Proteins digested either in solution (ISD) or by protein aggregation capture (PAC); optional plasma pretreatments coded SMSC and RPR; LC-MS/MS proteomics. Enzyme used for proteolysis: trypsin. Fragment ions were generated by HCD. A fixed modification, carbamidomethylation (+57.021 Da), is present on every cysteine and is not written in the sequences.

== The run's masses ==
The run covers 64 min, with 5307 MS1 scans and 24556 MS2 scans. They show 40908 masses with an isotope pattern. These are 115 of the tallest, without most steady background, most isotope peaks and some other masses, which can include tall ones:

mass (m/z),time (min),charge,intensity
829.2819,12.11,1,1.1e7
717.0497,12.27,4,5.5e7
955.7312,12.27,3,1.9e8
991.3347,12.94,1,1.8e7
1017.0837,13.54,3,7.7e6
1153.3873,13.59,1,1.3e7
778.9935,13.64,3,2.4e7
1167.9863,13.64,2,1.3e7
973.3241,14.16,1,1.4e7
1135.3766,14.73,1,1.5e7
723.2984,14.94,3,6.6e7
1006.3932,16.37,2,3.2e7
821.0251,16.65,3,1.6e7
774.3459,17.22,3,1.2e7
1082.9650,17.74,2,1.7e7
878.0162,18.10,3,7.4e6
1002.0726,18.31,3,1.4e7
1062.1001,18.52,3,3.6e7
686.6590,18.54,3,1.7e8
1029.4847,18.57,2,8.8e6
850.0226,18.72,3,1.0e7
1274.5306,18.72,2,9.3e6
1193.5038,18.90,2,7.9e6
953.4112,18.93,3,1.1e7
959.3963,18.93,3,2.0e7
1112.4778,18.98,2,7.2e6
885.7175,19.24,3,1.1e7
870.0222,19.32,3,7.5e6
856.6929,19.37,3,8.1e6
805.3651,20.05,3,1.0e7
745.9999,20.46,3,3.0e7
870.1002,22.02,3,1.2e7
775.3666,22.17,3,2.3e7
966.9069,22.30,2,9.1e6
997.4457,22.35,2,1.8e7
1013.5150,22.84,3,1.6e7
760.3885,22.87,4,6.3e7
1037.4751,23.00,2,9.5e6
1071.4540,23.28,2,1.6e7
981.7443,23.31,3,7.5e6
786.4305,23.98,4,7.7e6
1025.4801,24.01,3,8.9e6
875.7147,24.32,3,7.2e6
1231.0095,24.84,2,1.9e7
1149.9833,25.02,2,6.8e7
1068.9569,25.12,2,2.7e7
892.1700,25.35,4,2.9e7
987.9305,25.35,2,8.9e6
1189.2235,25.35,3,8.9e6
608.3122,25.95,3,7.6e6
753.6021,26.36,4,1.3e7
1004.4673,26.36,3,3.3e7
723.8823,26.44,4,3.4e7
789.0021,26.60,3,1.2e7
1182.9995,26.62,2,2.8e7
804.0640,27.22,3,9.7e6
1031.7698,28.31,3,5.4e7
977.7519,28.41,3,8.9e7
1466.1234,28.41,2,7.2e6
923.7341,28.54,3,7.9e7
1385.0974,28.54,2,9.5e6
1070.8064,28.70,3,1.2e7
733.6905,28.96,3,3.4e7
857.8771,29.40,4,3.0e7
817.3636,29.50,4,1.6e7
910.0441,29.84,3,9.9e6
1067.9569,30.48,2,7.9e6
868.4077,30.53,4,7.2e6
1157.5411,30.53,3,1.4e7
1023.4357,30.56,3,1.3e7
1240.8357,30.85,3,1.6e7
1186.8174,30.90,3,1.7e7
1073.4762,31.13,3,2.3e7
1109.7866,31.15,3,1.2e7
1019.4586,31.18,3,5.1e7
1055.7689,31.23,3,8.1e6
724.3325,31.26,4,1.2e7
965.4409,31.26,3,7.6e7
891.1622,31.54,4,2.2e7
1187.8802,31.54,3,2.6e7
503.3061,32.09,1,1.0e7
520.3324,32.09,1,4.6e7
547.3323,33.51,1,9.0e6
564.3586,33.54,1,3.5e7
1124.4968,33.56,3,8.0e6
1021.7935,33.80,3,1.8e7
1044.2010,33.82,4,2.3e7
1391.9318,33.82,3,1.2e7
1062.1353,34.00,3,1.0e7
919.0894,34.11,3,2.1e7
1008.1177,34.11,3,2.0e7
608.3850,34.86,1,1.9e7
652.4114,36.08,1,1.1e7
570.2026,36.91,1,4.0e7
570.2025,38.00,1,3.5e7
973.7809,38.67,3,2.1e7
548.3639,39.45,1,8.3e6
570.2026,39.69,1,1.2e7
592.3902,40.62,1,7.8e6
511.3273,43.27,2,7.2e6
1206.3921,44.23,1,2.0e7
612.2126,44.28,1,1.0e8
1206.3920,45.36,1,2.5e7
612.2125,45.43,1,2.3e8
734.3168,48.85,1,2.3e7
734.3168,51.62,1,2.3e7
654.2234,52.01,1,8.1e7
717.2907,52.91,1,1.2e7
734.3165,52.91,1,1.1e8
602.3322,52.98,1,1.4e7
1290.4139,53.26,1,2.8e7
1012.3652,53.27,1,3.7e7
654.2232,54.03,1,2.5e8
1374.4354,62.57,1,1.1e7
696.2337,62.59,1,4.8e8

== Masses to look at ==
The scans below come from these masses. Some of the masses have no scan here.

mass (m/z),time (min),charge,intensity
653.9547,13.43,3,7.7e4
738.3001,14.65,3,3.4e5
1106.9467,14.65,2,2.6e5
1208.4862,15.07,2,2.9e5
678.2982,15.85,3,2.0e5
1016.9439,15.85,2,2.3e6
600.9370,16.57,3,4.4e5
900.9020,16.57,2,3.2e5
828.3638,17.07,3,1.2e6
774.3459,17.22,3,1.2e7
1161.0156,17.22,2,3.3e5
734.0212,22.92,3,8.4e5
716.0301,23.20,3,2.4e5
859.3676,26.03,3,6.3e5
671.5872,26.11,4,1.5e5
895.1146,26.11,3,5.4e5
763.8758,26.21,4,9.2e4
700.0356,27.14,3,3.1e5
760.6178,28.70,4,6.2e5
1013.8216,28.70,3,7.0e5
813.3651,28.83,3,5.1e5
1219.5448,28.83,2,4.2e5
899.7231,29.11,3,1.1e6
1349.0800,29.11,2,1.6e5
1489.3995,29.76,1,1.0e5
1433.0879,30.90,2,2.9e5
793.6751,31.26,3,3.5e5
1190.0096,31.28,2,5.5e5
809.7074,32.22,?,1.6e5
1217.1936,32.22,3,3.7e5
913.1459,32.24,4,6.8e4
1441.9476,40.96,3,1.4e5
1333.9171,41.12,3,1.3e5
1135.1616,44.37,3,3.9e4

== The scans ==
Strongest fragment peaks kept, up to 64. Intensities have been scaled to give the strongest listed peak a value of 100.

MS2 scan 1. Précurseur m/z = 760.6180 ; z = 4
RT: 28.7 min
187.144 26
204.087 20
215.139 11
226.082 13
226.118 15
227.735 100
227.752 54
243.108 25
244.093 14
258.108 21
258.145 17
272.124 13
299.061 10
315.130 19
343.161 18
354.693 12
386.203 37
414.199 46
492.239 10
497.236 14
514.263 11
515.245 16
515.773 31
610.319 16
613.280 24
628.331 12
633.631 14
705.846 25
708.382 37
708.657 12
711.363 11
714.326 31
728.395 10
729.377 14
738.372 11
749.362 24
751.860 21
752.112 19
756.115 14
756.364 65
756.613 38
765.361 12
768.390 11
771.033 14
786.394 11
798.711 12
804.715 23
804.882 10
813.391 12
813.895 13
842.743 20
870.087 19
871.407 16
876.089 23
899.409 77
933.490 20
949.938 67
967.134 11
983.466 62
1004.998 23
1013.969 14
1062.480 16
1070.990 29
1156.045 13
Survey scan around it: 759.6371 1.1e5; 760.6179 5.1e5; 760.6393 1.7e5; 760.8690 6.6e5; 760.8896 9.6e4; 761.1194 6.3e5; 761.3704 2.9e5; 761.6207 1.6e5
Peptide call: AADGVTLTGINQTGDQSGQNKPSSVSSYEK (confidence 99%)
Labelled peaks:
613.280,y5
983.466,y9
492.239,y9++
705.846,y13++
749.362,y14++ +S
813.391,y15++ +Q
899.409,y17++ +GD
949.938,y18++ +T
633.631,y18+++
1013.969,y19++ +Q
1070.990,y20++ +N
714.326,y20+++
1156.045,y22++ +GI
771.033,y22+++
804.715,y23+++ +T
876.089,y25+++ +TL
258.108,b3 +AAD
315.130,b4 +G
414.199,b5 +V
515.245,b6 +T
628.331,b7 +L
729.377,b8 +T
786.394,b9 +G
258.145,y2-H2O
804.882,y15-NH3++
1062.480,y20-NH3++
497.236,b6-H2O
610.319,b7-H2O
711.363,b8-H2O
768.390,b9-H2O
386.203,a5
756.115,precursor-H2O++++
756.364,precursor-NH3++++
187.144,int TL-CO
215.139,int TL
243.108,int NQ
244.093,int DQ
272.124,int DGV
343.161,int ADGV
756.613,precursor-NH3++++ 13C
813.895,y15++ 13C

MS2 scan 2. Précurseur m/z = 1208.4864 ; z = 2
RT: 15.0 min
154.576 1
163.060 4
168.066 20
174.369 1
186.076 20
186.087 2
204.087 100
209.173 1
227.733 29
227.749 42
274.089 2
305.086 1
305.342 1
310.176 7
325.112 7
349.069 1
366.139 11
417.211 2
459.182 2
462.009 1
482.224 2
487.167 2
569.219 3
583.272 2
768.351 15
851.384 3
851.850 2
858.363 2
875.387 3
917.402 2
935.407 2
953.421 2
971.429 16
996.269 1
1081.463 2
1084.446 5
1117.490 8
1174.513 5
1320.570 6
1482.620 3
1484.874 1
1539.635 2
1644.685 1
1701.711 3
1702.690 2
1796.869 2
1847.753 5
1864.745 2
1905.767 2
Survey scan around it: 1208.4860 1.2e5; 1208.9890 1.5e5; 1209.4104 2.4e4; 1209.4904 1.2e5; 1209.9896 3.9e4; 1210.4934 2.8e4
Peptide call: N(HexNAc5Hex3Fuc1)ATGDYK (confidence 90%)
Labelled peaks:
310.176,y2 +YK
482.224,y4 +GD
583.272,y5 +T
186.087,b2 +NA
459.182,b5 +TGD
168.066,oxonium HexNAc-2H2O
186.076,oxonium HexNAc-H2O
204.087,oxonium HexNAc
366.139,oxonium HexHexNAc
768.351,Y0
971.429,Y1
1117.490,Y1+Fuc
1174.513,Y2
1320.570,Y2+Fuc

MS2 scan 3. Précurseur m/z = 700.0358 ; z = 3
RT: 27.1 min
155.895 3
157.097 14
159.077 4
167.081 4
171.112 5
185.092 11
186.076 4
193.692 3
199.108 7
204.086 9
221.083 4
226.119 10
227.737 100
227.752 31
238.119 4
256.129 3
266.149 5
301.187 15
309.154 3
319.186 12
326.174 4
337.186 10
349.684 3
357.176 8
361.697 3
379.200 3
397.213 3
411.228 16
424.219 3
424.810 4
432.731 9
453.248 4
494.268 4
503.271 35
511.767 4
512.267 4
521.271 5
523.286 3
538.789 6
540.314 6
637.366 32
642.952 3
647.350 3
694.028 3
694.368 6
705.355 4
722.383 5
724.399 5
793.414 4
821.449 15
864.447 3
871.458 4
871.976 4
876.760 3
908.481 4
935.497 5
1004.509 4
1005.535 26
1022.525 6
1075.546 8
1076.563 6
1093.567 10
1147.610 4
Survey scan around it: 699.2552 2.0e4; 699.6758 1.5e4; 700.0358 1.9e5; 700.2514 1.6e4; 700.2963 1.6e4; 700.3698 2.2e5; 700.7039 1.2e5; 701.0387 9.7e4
Peptide call: GTPTPQVQAAAAPSPSPPAAPGK (confidence 99%)
Labelled peaks:
301.187,y3 +PGK
540.314,y6 +PAA
637.366,y7 +P
319.186,y7++
724.399,y8 +S
821.449,y9 +P
411.228,y9++
908.481,y10 +S
1005.535,y11 +P
503.271,y11++
1076.563,y12 +A
538.789,y12++
1147.610,y13 +A
871.458,y19++
159.077,b2 +GT
256.129,b3 +P
357.176,b4 +T
1022.525,b11
1093.567,b12 +A
523.286,y6-NH3
494.268,y11-H2O++
238.119,b3-H2O
1004.509,b11-H2O
1075.546,b12-H2O
694.028,precursor-H2O+++
157.097,int PS-CO
167.081,int PS-H2O
171.112,int TP-CO
185.092,int PS
199.108,int TP
226.119,int PQ
266.149,int PPA
337.186,int PPAA
379.200,int PSPP
424.219,int PTPQ
453.248,int PQVQ
521.271,int PSPPAA
694.368,precursor-H2O+++ 13C

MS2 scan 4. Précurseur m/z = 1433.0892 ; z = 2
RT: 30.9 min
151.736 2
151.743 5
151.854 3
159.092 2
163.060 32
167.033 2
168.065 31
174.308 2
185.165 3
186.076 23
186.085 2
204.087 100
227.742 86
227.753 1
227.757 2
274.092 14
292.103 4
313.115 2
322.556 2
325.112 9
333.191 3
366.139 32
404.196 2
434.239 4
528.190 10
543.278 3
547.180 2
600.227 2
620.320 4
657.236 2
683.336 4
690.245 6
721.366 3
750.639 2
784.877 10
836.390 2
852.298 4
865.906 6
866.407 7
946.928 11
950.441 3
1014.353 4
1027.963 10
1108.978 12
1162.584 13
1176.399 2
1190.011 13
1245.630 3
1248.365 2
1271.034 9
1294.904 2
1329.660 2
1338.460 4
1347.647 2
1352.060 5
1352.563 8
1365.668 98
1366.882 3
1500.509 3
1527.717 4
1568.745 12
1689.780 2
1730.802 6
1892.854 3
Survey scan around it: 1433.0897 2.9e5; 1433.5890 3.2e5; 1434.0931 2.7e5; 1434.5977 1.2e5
Peptide call: VINDTWTWK with an N-glycan of about 1703 Da, composition not settled (confidence 90%)
Labelled peaks:
333.191,y2 +WK
434.239,y3 +T
620.320,y4 +W
721.366,y5 +T
836.390,y6 +D
950.441,y7 +N
543.278,b5
185.165,a2
168.065,oxonium HexNAc-2H2O
186.076,oxonium HexNAc-H2O
204.087,oxonium HexNAc
366.139,oxonium HexHexNAc
528.190,oxonium Hex2HexNAc
683.336,Y1++
784.877,Y2++
865.906,Y3++
946.928,Y4++
1027.963,Y5++
1162.584,Y0
1365.668,Y1
1568.745,Y2
1730.802,Y3
1892.854,Y4
159.092,W immonium
866.407,Y3++ 13C

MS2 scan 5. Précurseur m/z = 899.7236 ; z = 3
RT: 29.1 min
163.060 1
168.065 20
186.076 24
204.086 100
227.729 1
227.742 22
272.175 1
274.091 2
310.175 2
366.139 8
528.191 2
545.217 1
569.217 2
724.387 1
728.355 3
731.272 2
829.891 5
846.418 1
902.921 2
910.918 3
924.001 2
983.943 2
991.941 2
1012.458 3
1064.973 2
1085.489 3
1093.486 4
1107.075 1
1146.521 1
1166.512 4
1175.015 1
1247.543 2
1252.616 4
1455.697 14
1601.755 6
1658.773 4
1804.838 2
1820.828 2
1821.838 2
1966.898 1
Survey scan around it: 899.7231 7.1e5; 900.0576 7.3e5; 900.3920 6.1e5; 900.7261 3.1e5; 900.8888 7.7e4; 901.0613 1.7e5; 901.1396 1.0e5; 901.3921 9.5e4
Peptide call: WIN(HexNAc4Hex3Fuc1)DTDVVYK (confidence 90%)
Labelled peaks:
310.175,y2 +YK
724.387,y6
272.175,a2
168.065,oxonium HexNAc-2H2O
186.076,oxonium HexNAc-H2O
204.086,oxonium HexNAc
366.139,oxonium HexHexNAc
528.191,oxonium Hex2HexNAc
728.355,Y1++
829.891,Y2++
902.921,Y2+Fuc++
910.918,Y3++
991.941,Y4++
1252.616,Y0
1455.697,Y1
1601.755,Y1+Fuc
1658.773,Y2
1804.838,Y2+Fuc
1820.828,Y3
1821.838,Y3 13C

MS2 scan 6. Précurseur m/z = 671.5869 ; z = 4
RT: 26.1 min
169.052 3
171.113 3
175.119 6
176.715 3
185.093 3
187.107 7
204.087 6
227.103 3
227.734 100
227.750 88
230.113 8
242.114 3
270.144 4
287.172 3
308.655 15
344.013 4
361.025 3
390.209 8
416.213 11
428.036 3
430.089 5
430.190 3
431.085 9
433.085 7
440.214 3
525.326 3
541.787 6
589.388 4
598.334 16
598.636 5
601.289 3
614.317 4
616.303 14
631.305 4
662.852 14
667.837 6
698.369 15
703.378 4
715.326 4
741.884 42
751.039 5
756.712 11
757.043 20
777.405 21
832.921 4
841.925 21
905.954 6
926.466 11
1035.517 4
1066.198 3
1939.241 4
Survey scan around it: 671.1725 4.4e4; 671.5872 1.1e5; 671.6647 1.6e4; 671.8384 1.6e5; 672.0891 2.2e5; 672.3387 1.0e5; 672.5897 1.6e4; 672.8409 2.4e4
Peptide call: VSTQPTTGTQEASAELRPAAAPESGAR (confidence 99%)
Labelled peaks:
175.119,y1 +R
390.209,y4 +SGA
616.303,y6 +PE
308.655,y6++
926.466,y10
541.787,y11++ +R
598.334,y12++ +L
662.852,y13++ +E
698.369,y14++ +A
741.884,y15++ +S
777.405,y16++ +A
841.925,y17++ +E
905.954,y18++ +Q
1035.517,y21++ +TGT
756.712,y23+++ +PT
187.107,b2 +VS
416.213,b4 +TQ
614.317,b6 +PT
832.921,y17-H2O++
270.144,b3-H2O
227.103,int PE
230.113,int TQ
430.190,int TQEA
757.043,y23+++ 13C

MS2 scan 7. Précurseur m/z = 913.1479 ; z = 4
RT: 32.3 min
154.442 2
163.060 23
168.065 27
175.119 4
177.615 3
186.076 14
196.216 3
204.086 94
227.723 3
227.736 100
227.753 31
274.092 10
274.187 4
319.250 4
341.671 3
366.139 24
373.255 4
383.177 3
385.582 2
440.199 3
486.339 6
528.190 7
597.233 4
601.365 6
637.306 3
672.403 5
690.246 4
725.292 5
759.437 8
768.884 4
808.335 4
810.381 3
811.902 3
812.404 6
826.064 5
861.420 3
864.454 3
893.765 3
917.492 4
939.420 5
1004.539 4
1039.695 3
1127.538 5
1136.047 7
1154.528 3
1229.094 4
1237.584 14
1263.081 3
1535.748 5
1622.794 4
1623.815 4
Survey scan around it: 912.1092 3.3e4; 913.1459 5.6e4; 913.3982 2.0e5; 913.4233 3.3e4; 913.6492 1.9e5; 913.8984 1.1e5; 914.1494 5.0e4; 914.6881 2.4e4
Peptide call: YTCTAQTIVDN(HexNAc2Hex6)SSASADLVVR (confidence 90%)
Labelled peaks:
175.119,y1 +R
274.187,y2 +V
373.255,y3 +V
486.339,y4 +L
601.365,y5 +D
672.403,y6 +A
759.437,y7 +S
1004.539,y10 +SSA
597.233,b5
725.292,b6 +Q
939.420,b8 +TI
864.454,y17-H2O++
808.335,b7-H2O
168.065,oxonium HexNAc-2H2O
186.076,oxonium HexNAc-H2O
204.086,oxonium HexNAc
366.139,oxonium HexHexNAc
528.190,oxonium Hex2HexNAc
1136.047,Y0++
1237.584,Y1++

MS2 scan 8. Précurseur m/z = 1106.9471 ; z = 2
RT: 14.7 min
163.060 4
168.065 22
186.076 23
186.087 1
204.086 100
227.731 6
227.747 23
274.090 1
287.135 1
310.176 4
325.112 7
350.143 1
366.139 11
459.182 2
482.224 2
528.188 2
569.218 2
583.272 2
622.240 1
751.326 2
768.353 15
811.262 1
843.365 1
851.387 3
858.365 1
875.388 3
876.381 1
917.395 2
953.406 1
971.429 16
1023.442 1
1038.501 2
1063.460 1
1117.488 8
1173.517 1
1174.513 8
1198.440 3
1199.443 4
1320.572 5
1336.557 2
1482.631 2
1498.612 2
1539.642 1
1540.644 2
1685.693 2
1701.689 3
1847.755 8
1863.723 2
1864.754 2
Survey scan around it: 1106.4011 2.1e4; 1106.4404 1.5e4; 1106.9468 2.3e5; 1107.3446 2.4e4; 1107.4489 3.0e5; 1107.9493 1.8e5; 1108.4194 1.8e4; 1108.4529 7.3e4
Peptide call: N(HexNAc4Hex3Fuc1)ATGDYK (confidence 90%)
Labelled peaks:
310.176,y2 +YK
482.224,y4 +GD
583.272,y5 +T
186.087,b2 +NA
287.135,b3 +T
459.182,b5 +GD
622.240,b6 +Y
168.065,oxonium HexNAc-2H2O
186.076,oxonium HexNAc-H2O
204.086,oxonium HexNAc
366.139,oxonium HexHexNAc
528.188,oxonium Hex2HexNAc
768.353,Y0
971.429,Y1
1117.488,Y1+Fuc
1174.513,Y2
1320.572,Y2+Fuc
1336.557,Y3
1498.612,Y4

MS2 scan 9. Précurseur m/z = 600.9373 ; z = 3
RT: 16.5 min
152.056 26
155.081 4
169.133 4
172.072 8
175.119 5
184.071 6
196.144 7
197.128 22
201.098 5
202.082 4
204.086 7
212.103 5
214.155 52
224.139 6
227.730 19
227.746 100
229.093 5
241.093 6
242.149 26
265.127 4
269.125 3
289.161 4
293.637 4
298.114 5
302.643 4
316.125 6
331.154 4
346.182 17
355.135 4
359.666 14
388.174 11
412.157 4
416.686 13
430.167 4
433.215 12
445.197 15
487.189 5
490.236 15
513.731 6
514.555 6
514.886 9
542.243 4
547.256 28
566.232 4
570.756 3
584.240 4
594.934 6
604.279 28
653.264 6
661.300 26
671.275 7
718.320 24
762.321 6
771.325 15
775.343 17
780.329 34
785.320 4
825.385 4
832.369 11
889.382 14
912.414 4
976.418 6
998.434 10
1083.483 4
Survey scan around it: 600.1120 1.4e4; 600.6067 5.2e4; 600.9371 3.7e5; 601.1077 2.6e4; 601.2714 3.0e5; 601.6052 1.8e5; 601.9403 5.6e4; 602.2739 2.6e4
Peptide call: QIPGGGSGGGGSGGGGGGGGSGGGR (confidence 98%)
Labelled peaks:
175.119,y1 +R
289.161,y3 +GG
346.182,y4 +G
433.215,y5 +S
490.236,y6 +G
547.256,y7 +G
604.279,y8 +G
302.643,y8++
661.300,y9 +G
331.154,y9++
718.320,y10 +G
359.666,y10++
775.343,y11 +G
388.174,y11++
832.369,y12 +G
416.686,y12++
889.382,y13 +G
445.197,y13++
976.418,y14 +S
780.329,y23++
242.149,b2 +QI
825.385,b11
912.414,b12 +S
1083.483,b15 +GGG
265.127,y7-H2O++
293.637,y8-H2O++
771.325,y23-H2O++
224.139,b2-H2O
214.155,a2
594.934,precursor-H2O+++
155.081,int PG
172.072,int GGG
184.071,int GGS-H2O
202.082,int GGS
212.103,int PGG
229.093,int GGGG
269.125,int PGGG

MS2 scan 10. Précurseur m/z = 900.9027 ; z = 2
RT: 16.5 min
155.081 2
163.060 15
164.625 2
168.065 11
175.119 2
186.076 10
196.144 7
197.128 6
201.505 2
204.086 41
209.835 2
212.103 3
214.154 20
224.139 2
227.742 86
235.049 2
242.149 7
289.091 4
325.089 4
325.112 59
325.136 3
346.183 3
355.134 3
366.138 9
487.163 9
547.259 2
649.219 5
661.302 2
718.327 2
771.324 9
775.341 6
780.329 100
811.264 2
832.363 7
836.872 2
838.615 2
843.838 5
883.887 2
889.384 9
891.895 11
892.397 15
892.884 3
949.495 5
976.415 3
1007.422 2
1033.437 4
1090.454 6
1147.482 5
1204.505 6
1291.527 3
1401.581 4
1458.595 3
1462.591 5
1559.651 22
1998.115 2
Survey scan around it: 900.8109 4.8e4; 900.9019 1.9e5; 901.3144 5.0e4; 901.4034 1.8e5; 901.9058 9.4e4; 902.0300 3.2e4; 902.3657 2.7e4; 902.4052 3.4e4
The same neutral mass as scan 9, in a different charge state and at about the same time. Recurring here: that scan's y7, y9, y10, y11, y12, y13, y14 and y23++.
Peptide call: QIPGGGSGGGGSGGGGGGGGSGGGR (confidence 99%)
Labelled peaks:
175.119,y1 +R
346.183,y4 +GGG
547.259,y7 +GGS
661.302,y9 +GG
718.327,y10 +G
775.341,y11 +G
832.363,y12 +G
889.384,y13 +G
976.415,y14 +S
1033.437,y15 +G
1090.454,y16 +G
1147.482,y17 +G
1204.505,y18 +G
1291.527,y19 +S
1462.591,y22 +GGG
1559.651,y23 +P
780.329,y23++
836.872,y24++ +I
242.149,b2 +QI
771.324,y23-H2O++
224.139,b2-H2O
214.154,a2
891.895,precursor-H2O++
892.397,precursor-NH3++
155.081,int PG
212.103,int PGG

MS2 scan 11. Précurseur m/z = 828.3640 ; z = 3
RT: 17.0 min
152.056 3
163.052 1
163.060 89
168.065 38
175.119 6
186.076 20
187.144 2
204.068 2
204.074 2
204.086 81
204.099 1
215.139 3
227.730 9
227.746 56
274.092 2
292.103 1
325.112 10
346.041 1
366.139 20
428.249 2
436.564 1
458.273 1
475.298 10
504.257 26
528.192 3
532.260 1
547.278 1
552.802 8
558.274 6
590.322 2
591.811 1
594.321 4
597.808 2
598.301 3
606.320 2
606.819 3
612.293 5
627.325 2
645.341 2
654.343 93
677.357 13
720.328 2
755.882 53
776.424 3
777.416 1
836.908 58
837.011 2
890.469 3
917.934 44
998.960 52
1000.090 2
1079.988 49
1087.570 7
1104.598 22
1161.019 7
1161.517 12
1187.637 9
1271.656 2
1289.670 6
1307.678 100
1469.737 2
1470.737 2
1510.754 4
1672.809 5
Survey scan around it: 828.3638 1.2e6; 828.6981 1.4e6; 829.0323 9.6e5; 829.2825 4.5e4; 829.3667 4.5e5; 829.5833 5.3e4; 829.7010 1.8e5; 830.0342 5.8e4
Peptide call: ITNVSDATKR plus an N-glycan near 1378 Da; its composition is open (confidence 90%)
Labelled peaks:
175.119,y1 +R
475.298,y4 +ATK
590.322,y5 +D
677.357,y6 +S
776.424,y7 +V
890.469,y8 +N
215.139,b2 +IT
428.249,b4 +NV
458.273,y4-NH3
612.293,b6-H2O
187.144,a2
168.065,oxonium HexNAc-2H2O
186.076,oxonium HexNAc-H2O
204.086,oxonium HexNAc
366.139,oxonium HexHexNAc
436.564,Y1+++
504.257,Y2+++
528.192,oxonium Hex2HexNAc
552.802,Y0++
558.274,Y3+++
654.343,Y1++
755.882,Y2++
836.908,Y3++
917.934,Y4++
998.960,Y5++
1104.598,Y0
1307.678,Y1
1510.754,Y2
1672.809,Y3

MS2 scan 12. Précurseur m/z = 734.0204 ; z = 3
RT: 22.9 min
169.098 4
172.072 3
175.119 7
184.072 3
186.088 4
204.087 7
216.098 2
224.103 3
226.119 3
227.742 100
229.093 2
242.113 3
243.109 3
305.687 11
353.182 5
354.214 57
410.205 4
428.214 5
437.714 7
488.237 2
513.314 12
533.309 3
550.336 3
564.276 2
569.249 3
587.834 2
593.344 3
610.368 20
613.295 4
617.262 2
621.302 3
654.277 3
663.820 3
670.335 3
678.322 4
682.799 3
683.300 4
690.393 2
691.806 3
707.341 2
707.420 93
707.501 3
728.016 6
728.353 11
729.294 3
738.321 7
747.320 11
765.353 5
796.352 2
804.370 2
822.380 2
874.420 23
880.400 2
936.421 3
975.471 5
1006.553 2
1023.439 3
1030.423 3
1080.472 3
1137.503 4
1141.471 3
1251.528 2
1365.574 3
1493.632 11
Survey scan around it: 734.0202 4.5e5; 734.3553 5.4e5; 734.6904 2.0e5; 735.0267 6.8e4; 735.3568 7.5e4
Peptide call: PAPSGPGGGSGGGSGGGGGGQPPPLQR (confidence 90%)
Labelled peaks:
175.119,y1 +R
513.314,y4 +PLQ
610.368,y5 +P
305.687,y5++
707.420,y6 +P
354.214,y6++
1006.553,y10
169.098,b2 +PA
353.182,b4 +PS
410.205,b5 +G
564.276,b7 +PG
621.302,b8 +G
678.322,b9 +G
765.353,b10 +S
822.380,b11 +G
936.421,b13 +GG
1023.439,b14 +S
1080.472,b15 +G
1137.503,b16 +G
1251.528,b18 +GG
1365.574,b20 +GG
1493.632,b21 +Q
593.344,y5-NH3
690.393,y6-NH3
804.370,b11-H2O
728.016,precursor-H2O+++
728.353,precursor-NH3+++
172.072,int GGG
186.088,int GQ
224.103,int PSG-H2O
226.119,int QP
229.093,int GGGG
242.113,int PSG
243.109,int GGQ
533.309,int PPPLQ

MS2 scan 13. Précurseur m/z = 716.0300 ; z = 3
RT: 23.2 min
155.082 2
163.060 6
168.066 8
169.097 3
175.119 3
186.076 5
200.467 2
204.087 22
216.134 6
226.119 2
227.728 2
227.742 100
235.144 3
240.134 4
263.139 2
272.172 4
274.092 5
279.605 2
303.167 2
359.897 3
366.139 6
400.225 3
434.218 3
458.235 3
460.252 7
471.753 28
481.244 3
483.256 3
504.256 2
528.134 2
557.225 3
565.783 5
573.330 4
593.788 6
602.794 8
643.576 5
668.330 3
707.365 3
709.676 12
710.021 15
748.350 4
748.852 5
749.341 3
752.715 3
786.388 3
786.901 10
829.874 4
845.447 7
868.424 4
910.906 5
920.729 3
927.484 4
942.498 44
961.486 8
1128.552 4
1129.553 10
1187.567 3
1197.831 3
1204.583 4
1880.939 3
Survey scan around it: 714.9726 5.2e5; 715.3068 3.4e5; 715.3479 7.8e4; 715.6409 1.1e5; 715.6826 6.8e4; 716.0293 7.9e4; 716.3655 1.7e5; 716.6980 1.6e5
Peptide call: SKSPASTSSVNGTPGSQLSTPR (confidence 90%)
Labelled peaks:
175.119,y1 +R
272.172,y2 +P
460.252,y4 +ST
573.330,y5 +L
845.447,y8 +GSQ
942.498,y9 +P
471.753,y9++
216.134,b2 +SK
303.167,b3 +S
1204.583,b13
602.794,b13++
786.388,y16-NH3++
593.788,b13-H2O++
710.021,precursor-H2O+++
483.256,int PGSQL

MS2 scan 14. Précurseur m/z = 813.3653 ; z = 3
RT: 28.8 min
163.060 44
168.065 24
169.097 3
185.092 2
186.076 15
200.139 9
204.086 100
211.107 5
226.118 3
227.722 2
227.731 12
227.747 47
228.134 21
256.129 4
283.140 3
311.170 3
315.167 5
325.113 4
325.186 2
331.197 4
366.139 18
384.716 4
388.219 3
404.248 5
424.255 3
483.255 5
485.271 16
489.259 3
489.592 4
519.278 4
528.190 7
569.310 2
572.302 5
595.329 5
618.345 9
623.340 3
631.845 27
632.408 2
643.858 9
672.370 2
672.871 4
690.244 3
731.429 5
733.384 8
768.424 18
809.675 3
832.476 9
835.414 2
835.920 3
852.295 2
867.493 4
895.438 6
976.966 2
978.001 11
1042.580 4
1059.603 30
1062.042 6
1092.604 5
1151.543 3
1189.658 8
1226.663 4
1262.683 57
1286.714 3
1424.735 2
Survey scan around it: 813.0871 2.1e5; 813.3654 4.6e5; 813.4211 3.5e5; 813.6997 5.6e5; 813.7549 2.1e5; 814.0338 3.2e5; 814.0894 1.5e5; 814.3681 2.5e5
Peptide call: N(HexNAc2Hex6)LTIVDSGLK (confidence 90%)
Labelled peaks:
404.248,y4
519.278,y5 +D
618.345,y6 +V
731.429,y7 +I
832.476,y8 +T
228.134,b2 +NL
211.107,b2-NH3
311.170,b3-H2O
424.255,b4-H2O
200.139,a2
168.065,oxonium HexNAc-2H2O
186.076,oxonium HexNAc-H2O
204.086,oxonium HexNAc
366.139,oxonium HexHexNAc
489.259,Y2+++
528.190,oxonium Hex2HexNAc
631.845,Y1++
733.384,Y2++
895.438,Y4++
1059.603,Y0
1262.683,Y1
489.592,Y2+++ 13C

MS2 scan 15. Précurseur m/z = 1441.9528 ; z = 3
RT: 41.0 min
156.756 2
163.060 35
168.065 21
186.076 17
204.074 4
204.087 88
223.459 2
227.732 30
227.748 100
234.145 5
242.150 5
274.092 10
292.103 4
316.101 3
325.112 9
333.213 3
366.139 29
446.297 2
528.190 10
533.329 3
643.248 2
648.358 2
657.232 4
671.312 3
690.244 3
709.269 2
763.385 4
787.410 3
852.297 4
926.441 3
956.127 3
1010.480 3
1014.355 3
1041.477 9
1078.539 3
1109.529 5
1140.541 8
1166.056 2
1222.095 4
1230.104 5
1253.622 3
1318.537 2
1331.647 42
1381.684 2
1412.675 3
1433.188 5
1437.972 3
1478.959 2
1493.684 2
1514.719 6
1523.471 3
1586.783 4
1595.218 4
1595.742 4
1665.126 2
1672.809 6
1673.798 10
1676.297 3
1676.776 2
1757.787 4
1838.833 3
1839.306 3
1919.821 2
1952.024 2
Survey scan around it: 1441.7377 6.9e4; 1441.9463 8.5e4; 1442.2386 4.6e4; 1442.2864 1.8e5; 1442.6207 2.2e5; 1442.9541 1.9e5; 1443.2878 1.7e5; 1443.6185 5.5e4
Peptide call: IQFGGANVSGFQIVDYDDSLVSK with an N-glycan of about 1865 Da, composition not settled (confidence 90%)
Labelled peaks:
234.145,y2 +SK
333.213,y3 +V
446.297,y4 +L
533.329,y5 +S
648.358,y6 +D
763.385,y7 +D
926.441,y8 +Y
1041.477,y9 +D
1140.541,y10 +V
1253.622,y11 +I
1381.684,y12 +Q
1672.809,y15 +SGF
1109.529,y21++
242.150,b2 +IQ
787.410,b8
1078.539,b11 +SGF
671.312,b7-NH3
168.065,oxonium HexNAc-2H2O
186.076,oxonium HexNAc-H2O
204.087,oxonium HexNAc
366.139,oxonium HexHexNAc
528.190,oxonium Hex2HexNAc
1230.104,Y0++
1331.647,Y1++
1433.188,Y2++

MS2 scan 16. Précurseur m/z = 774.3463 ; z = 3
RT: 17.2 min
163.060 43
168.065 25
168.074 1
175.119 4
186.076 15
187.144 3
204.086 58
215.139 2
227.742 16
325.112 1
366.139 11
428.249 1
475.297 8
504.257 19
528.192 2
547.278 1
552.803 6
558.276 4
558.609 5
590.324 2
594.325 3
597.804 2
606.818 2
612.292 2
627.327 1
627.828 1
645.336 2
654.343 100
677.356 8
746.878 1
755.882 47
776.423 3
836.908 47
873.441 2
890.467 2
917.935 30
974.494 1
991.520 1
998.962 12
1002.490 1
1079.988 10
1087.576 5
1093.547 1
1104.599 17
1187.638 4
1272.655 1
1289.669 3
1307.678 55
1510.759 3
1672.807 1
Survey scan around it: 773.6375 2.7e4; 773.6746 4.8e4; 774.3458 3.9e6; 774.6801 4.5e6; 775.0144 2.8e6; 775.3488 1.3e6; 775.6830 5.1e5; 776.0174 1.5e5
Peptide call: ITN(HexNAc2Hex5)VSDATKR (confidence 90%)
Labelled peaks:
175.119,y1 +R
475.297,y4 +ATK
590.324,y5 +D
677.356,y6 +S
776.423,y7 +V
890.467,y8 +N
991.520,y9 +T
215.139,b2 +IT
428.249,b4 +NV
873.441,y8-NH3
974.494,y9-NH3
612.292,b6-H2O
187.144,a2
168.065,oxonium HexNAc-2H2O
186.076,oxonium HexNAc-H2O
204.086,oxonium HexNAc
366.139,oxonium HexHexNAc
504.257,Y2+++
528.192,oxonium Hex2HexNAc
552.803,Y0++
558.276,Y3+++
654.343,Y1++
755.882,Y2++
836.908,Y3++
917.935,Y4++
998.962,Y5++
1104.599,Y0
1307.678,Y1
1510.759,Y2
1672.807,Y3
558.609,Y3+++ 13C

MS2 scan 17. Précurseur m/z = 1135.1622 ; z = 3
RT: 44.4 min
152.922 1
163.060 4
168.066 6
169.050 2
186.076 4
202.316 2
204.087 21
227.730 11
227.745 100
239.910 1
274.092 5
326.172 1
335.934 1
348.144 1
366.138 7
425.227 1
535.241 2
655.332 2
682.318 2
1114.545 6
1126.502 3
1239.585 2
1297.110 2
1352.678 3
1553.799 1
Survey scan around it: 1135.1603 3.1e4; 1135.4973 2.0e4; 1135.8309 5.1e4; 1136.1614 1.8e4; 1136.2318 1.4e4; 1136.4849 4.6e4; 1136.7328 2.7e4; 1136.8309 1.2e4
Peptide call: MNN(HexNAc2Hex6)ISILLSDLEFSDTGR (confidence 90%)
Labelled peaks:
535.241,y5
682.318,y6 +F
1126.502,y10
1239.585,y11 +L
1352.678,y12 +L
655.332,b6-H2O
168.066,oxonium HexNAc-2H2O
186.076,oxonium HexNAc-H2O
204.087,oxonium HexNAc
366.138,oxonium HexHexNAc
1114.545,Y1++
1297.110,Y3++

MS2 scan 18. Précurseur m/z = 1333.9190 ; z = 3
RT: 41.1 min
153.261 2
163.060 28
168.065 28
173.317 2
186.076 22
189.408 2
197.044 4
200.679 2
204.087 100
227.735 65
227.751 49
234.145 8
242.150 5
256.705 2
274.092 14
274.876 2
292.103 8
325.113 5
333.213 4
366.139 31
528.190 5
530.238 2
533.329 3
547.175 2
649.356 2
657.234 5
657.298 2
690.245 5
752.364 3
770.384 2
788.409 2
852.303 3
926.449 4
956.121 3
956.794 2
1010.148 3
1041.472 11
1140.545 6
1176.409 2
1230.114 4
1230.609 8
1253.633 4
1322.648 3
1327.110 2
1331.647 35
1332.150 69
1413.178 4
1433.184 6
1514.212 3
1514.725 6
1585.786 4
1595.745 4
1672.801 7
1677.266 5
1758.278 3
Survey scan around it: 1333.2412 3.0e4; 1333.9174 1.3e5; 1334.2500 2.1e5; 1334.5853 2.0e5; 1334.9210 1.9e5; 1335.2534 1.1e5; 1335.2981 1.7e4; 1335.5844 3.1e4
Peptide call: IQFGGANVSGFQIVDYDDSLVSK, glycosylated (about 1541 Da of glycan, composition uncertain) (confidence 90%)
Labelled peaks:
234.145,y2 +SK
333.213,y3 +V
533.329,y5 +SL
926.449,y8 +YDD
1041.472,y9 +D
1140.545,y10 +V
1253.633,y11 +I
1585.786,y14 +GFQ
1672.801,y15 +S
242.150,b2 +IQ
770.384,b8-NH3
168.065,oxonium HexNAc-2H2O
186.076,oxonium HexNAc-H2O
204.087,oxonium HexNAc
366.139,oxonium HexHexNAc
528.190,oxonium Hex2HexNAc
1230.114,Y0++
1331.647,Y1++
1433.184,Y2++
1514.212,Y3++
1230.609,Y0++ 13C
1332.150,Y1++ 13C
1514.725,Y3++ 13C

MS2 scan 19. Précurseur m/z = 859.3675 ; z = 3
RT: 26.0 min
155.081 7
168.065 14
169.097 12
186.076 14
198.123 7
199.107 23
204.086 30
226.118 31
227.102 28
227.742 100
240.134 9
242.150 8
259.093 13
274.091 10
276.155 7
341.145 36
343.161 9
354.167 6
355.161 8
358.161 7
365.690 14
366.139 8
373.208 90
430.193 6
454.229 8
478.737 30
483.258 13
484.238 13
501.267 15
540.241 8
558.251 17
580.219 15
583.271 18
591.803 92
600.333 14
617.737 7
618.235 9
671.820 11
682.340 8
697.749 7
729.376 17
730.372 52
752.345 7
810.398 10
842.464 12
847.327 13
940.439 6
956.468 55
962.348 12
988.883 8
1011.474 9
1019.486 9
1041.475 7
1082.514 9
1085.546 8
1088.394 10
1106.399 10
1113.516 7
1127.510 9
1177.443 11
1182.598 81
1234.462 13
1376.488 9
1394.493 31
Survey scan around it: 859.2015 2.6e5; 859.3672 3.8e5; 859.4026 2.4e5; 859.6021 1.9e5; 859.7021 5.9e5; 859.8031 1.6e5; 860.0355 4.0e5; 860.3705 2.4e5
Peptide call: PSGTSQCEDGSAGCPQDLEVQPEK (confidence 99%)
Labelled peaks:
276.155,y2 +EK
373.208,y3 +P
501.267,y4 +Q
600.333,y5 +V
729.376,y6 +E
842.464,y7 +L
1085.546,y9 +QD
1182.598,y10 +P
591.803,y10++
671.820,y11++ +C
343.161,b4
430.193,b5 +S
558.251,b6 +Q
847.327,b8 +CE
962.348,b9 +D
1106.399,b11 +GS
1177.443,b12 +A
1234.462,b13 +G
1394.493,b14 +C
483.258,y4-H2O
484.238,y4-NH3
540.241,b6-H2O
1088.394,b11-H2O
1376.488,b14-H2O
198.123,int PQ-CO
199.107,int PE-CO
226.118,int PQ
227.102,int PE
341.145,int PQD
355.161,int QPE
358.161,int DLE
454.229,int PQDL
583.271,int PQDLE
682.340,int PQDLEV

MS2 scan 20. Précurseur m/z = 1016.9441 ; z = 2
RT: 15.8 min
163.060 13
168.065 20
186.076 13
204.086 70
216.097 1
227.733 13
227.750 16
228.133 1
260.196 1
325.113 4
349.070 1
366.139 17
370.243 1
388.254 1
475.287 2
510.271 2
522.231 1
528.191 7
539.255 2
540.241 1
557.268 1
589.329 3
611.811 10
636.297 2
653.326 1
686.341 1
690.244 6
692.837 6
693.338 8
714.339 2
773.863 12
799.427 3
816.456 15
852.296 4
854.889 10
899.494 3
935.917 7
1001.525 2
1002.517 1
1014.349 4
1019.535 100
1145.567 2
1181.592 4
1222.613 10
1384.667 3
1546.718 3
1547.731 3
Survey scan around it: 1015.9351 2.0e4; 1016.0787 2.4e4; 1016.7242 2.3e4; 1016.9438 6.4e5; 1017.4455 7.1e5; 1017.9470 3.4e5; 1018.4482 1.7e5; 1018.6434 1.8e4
Peptide call: LN(HexNAc2Hex5)NSQIK (confidence 90%)
Labelled peaks:
260.196,y2 +IK
388.254,y3 +Q
475.287,y4 +S
589.329,y5 +N
228.133,b2 +LN
557.268,b5 +NSQ
370.243,y3-H2O
686.341,y6-NH3
539.255,b5-H2O
540.241,b5-NH3
653.326,b6-NH3
168.065,oxonium HexNAc-2H2O
186.076,oxonium HexNAc-H2O
204.086,oxonium HexNAc
366.139,oxonium HexHexNAc
510.271,Y1++
528.191,oxonium Hex2HexNAc
611.811,Y2++
692.837,Y3++
773.863,Y4++
816.456,Y0
854.889,Y5++
1019.535,Y1
1222.613,Y2
1384.667,Y3
1546.718,Y4
216.097,int SQ
693.338,Y3++ 13C
1547.731,Y4 13C

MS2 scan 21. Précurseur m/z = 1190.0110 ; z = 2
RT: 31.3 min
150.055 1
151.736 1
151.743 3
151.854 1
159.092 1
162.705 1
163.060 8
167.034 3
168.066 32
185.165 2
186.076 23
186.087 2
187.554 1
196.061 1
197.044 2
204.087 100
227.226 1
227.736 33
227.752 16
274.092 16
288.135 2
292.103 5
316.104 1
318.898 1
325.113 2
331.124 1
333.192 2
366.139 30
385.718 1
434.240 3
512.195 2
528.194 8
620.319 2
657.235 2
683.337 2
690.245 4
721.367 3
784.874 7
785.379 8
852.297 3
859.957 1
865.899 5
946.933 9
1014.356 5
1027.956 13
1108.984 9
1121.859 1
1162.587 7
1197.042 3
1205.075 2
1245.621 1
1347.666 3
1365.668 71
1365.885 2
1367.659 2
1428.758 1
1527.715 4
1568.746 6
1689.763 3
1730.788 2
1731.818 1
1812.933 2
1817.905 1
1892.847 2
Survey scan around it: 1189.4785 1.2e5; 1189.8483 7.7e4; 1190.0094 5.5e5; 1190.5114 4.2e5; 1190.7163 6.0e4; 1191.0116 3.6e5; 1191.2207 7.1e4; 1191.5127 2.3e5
Peptide call: VINDTWTWK, glycosylated (about 1216 Da of glycan, composition uncertain) (confidence 90%)
Labelled peaks:
333.192,y2 +WK
434.240,y3 +T
620.319,y4 +W
721.367,y5 +T
185.165,a2
168.066,oxonium HexNAc-2H2O
186.076,oxonium HexNAc-H2O
204.087,oxonium HexNAc
366.139,oxonium HexHexNAc
528.194,oxonium Hex2HexNAc
683.337,Y1++
784.874,Y2++
865.899,Y3++
946.933,Y4++
1027.956,Y5++
1162.587,Y0
1365.668,Y1
1568.746,Y2
1730.788,Y3
1892.847,Y4
288.135,int TW
331.124,int NDT
159.092,W immonium
785.379,Y2++ 13C

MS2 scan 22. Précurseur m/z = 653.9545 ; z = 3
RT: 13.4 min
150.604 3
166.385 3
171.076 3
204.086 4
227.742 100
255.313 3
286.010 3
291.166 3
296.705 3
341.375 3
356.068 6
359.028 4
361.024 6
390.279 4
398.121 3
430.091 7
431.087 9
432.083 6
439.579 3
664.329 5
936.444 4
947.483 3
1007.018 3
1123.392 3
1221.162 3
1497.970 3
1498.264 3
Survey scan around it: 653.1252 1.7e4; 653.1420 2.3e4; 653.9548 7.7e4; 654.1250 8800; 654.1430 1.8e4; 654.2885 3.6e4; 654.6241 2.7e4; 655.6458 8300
Peptide call: NSTSSTSNSSAGNTTNSAGSK (confidence 60%) or another sequence or form (confidence 40%)
Labelled peaks:
291.166,y3 +GSK
664.329,y7
936.444,y10 +GNT

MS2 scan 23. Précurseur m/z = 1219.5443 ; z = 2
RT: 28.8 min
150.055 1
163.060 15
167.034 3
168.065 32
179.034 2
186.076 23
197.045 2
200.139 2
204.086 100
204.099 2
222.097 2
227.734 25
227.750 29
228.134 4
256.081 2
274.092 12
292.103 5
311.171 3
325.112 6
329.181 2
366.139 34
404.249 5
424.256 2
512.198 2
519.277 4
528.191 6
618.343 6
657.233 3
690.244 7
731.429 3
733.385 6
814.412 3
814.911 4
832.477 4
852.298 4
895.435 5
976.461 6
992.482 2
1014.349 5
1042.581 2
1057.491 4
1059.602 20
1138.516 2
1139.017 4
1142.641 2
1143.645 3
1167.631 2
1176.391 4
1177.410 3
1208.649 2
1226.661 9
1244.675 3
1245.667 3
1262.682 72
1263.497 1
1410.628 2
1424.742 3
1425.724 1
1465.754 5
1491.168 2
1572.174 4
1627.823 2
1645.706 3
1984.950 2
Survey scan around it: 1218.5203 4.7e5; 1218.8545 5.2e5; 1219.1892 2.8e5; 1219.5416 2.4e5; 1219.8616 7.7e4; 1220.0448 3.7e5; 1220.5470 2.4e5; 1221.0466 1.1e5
Peptide call: NLTIVDSGLK plus an N-glycan near 1378 Da; its composition is open (confidence 90%)
Labelled peaks:
404.249,y4
519.277,y5 +D
618.343,y6 +V
731.429,y7 +I
832.477,y8 +T
228.134,b2 +NL
329.181,b3 +T
311.171,b3-H2O
424.256,b4-H2O
200.139,a2
168.065,oxonium HexNAc-2H2O
186.076,oxonium HexNAc-H2O
204.086,oxonium HexNAc
366.139,oxonium HexHexNAc
528.191,oxonium Hex2HexNAc
733.385,Y2++
814.412,Y3++
895.435,Y4++
976.461,Y5++
1059.602,Y0
1262.682,Y1
1465.754,Y2
1627.823,Y3
814.911,Y3++ 13C

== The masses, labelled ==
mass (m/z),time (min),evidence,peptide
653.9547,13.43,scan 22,NSTSSTSNSSAGNTTNSAGSK (uncertain)
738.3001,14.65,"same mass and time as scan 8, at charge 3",N(HexNAc4Hex3Fuc1)ATGDYK
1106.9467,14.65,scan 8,N(HexNAc4Hex3Fuc1)ATGDYK
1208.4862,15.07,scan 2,N(HexNAc5Hex3Fuc1)ATGDYK
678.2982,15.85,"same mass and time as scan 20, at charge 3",LN(HexNAc2Hex5)NSQIK
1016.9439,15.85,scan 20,LN(HexNAc2Hex5)NSQIK
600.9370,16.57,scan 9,QIPGGGSGGGGSGGGGGGGGSGGGR
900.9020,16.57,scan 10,QIPGGGSGGGGSGGGGGGGGSGGGR
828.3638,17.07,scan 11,"ITNVSDATKR with an N-glycan of about 1378 Da, composition not settled"
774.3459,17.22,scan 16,ITN(HexNAc2Hex5)VSDATKR
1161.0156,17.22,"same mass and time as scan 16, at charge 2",ITN(HexNAc2Hex5)VSDATKR
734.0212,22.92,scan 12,PAPSGPGGGSGGGSGGGGGGQPPPLQR
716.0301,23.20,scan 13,SKSPASTSSVNGTPGSQLSTPR
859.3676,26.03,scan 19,PSGTSQCEDGSAGCPQDLEVQPEK
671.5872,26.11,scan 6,VSTQPTTGTQEASAELRPAAAPESGAR
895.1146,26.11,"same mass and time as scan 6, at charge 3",VSTQPTTGTQEASAELRPAAAPESGAR
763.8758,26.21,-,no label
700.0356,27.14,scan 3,GTPTPQVQAAAAPSPSPPAAPGK
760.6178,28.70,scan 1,AADGVTLTGINQTGDQSGQNKPSSVSSYEK
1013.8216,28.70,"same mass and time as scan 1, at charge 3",AADGVTLTGINQTGDQSGQNKPSSVSSYEK
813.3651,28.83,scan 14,N(HexNAc2Hex6)LTIVDSGLK
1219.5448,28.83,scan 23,"NLTIVDSGLK, glycosylated (about 1378 Da of glycan, composition uncertain)"
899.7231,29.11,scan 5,WIN(HexNAc4Hex3Fuc1)DTDVVYK
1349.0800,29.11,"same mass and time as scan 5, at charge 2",WIN(HexNAc4Hex3Fuc1)DTDVVYK
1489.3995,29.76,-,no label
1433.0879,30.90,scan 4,"VINDTWTWK with an N-glycan of about 1703 Da, composition not settled"
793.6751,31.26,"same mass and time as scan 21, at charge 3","VINDTWTWK with an N-glycan of about 1216 Da, composition not settled"
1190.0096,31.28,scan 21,VINDTWTWK plus an N-glycan near 1216 Da; its composition is open
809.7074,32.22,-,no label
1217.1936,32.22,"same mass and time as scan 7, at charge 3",YTCTAQTIVDN(HexNAc2Hex6)SSASADLVVR
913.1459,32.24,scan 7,YTCTAQTIVDN(HexNAc2Hex6)SSASADLVVR
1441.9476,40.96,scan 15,IQFGGANVSGFQIVDYDDSLVSK carrying about 1865 Da of N-glycan of unsettled composition
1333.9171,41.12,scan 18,IQFGGANVSGFQIVDYDDSLVSK carrying about 1541 Da of N-glycan of unsettled composition
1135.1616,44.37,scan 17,MNN(HexNAc2Hex6)ISILLSDLEFSDTGR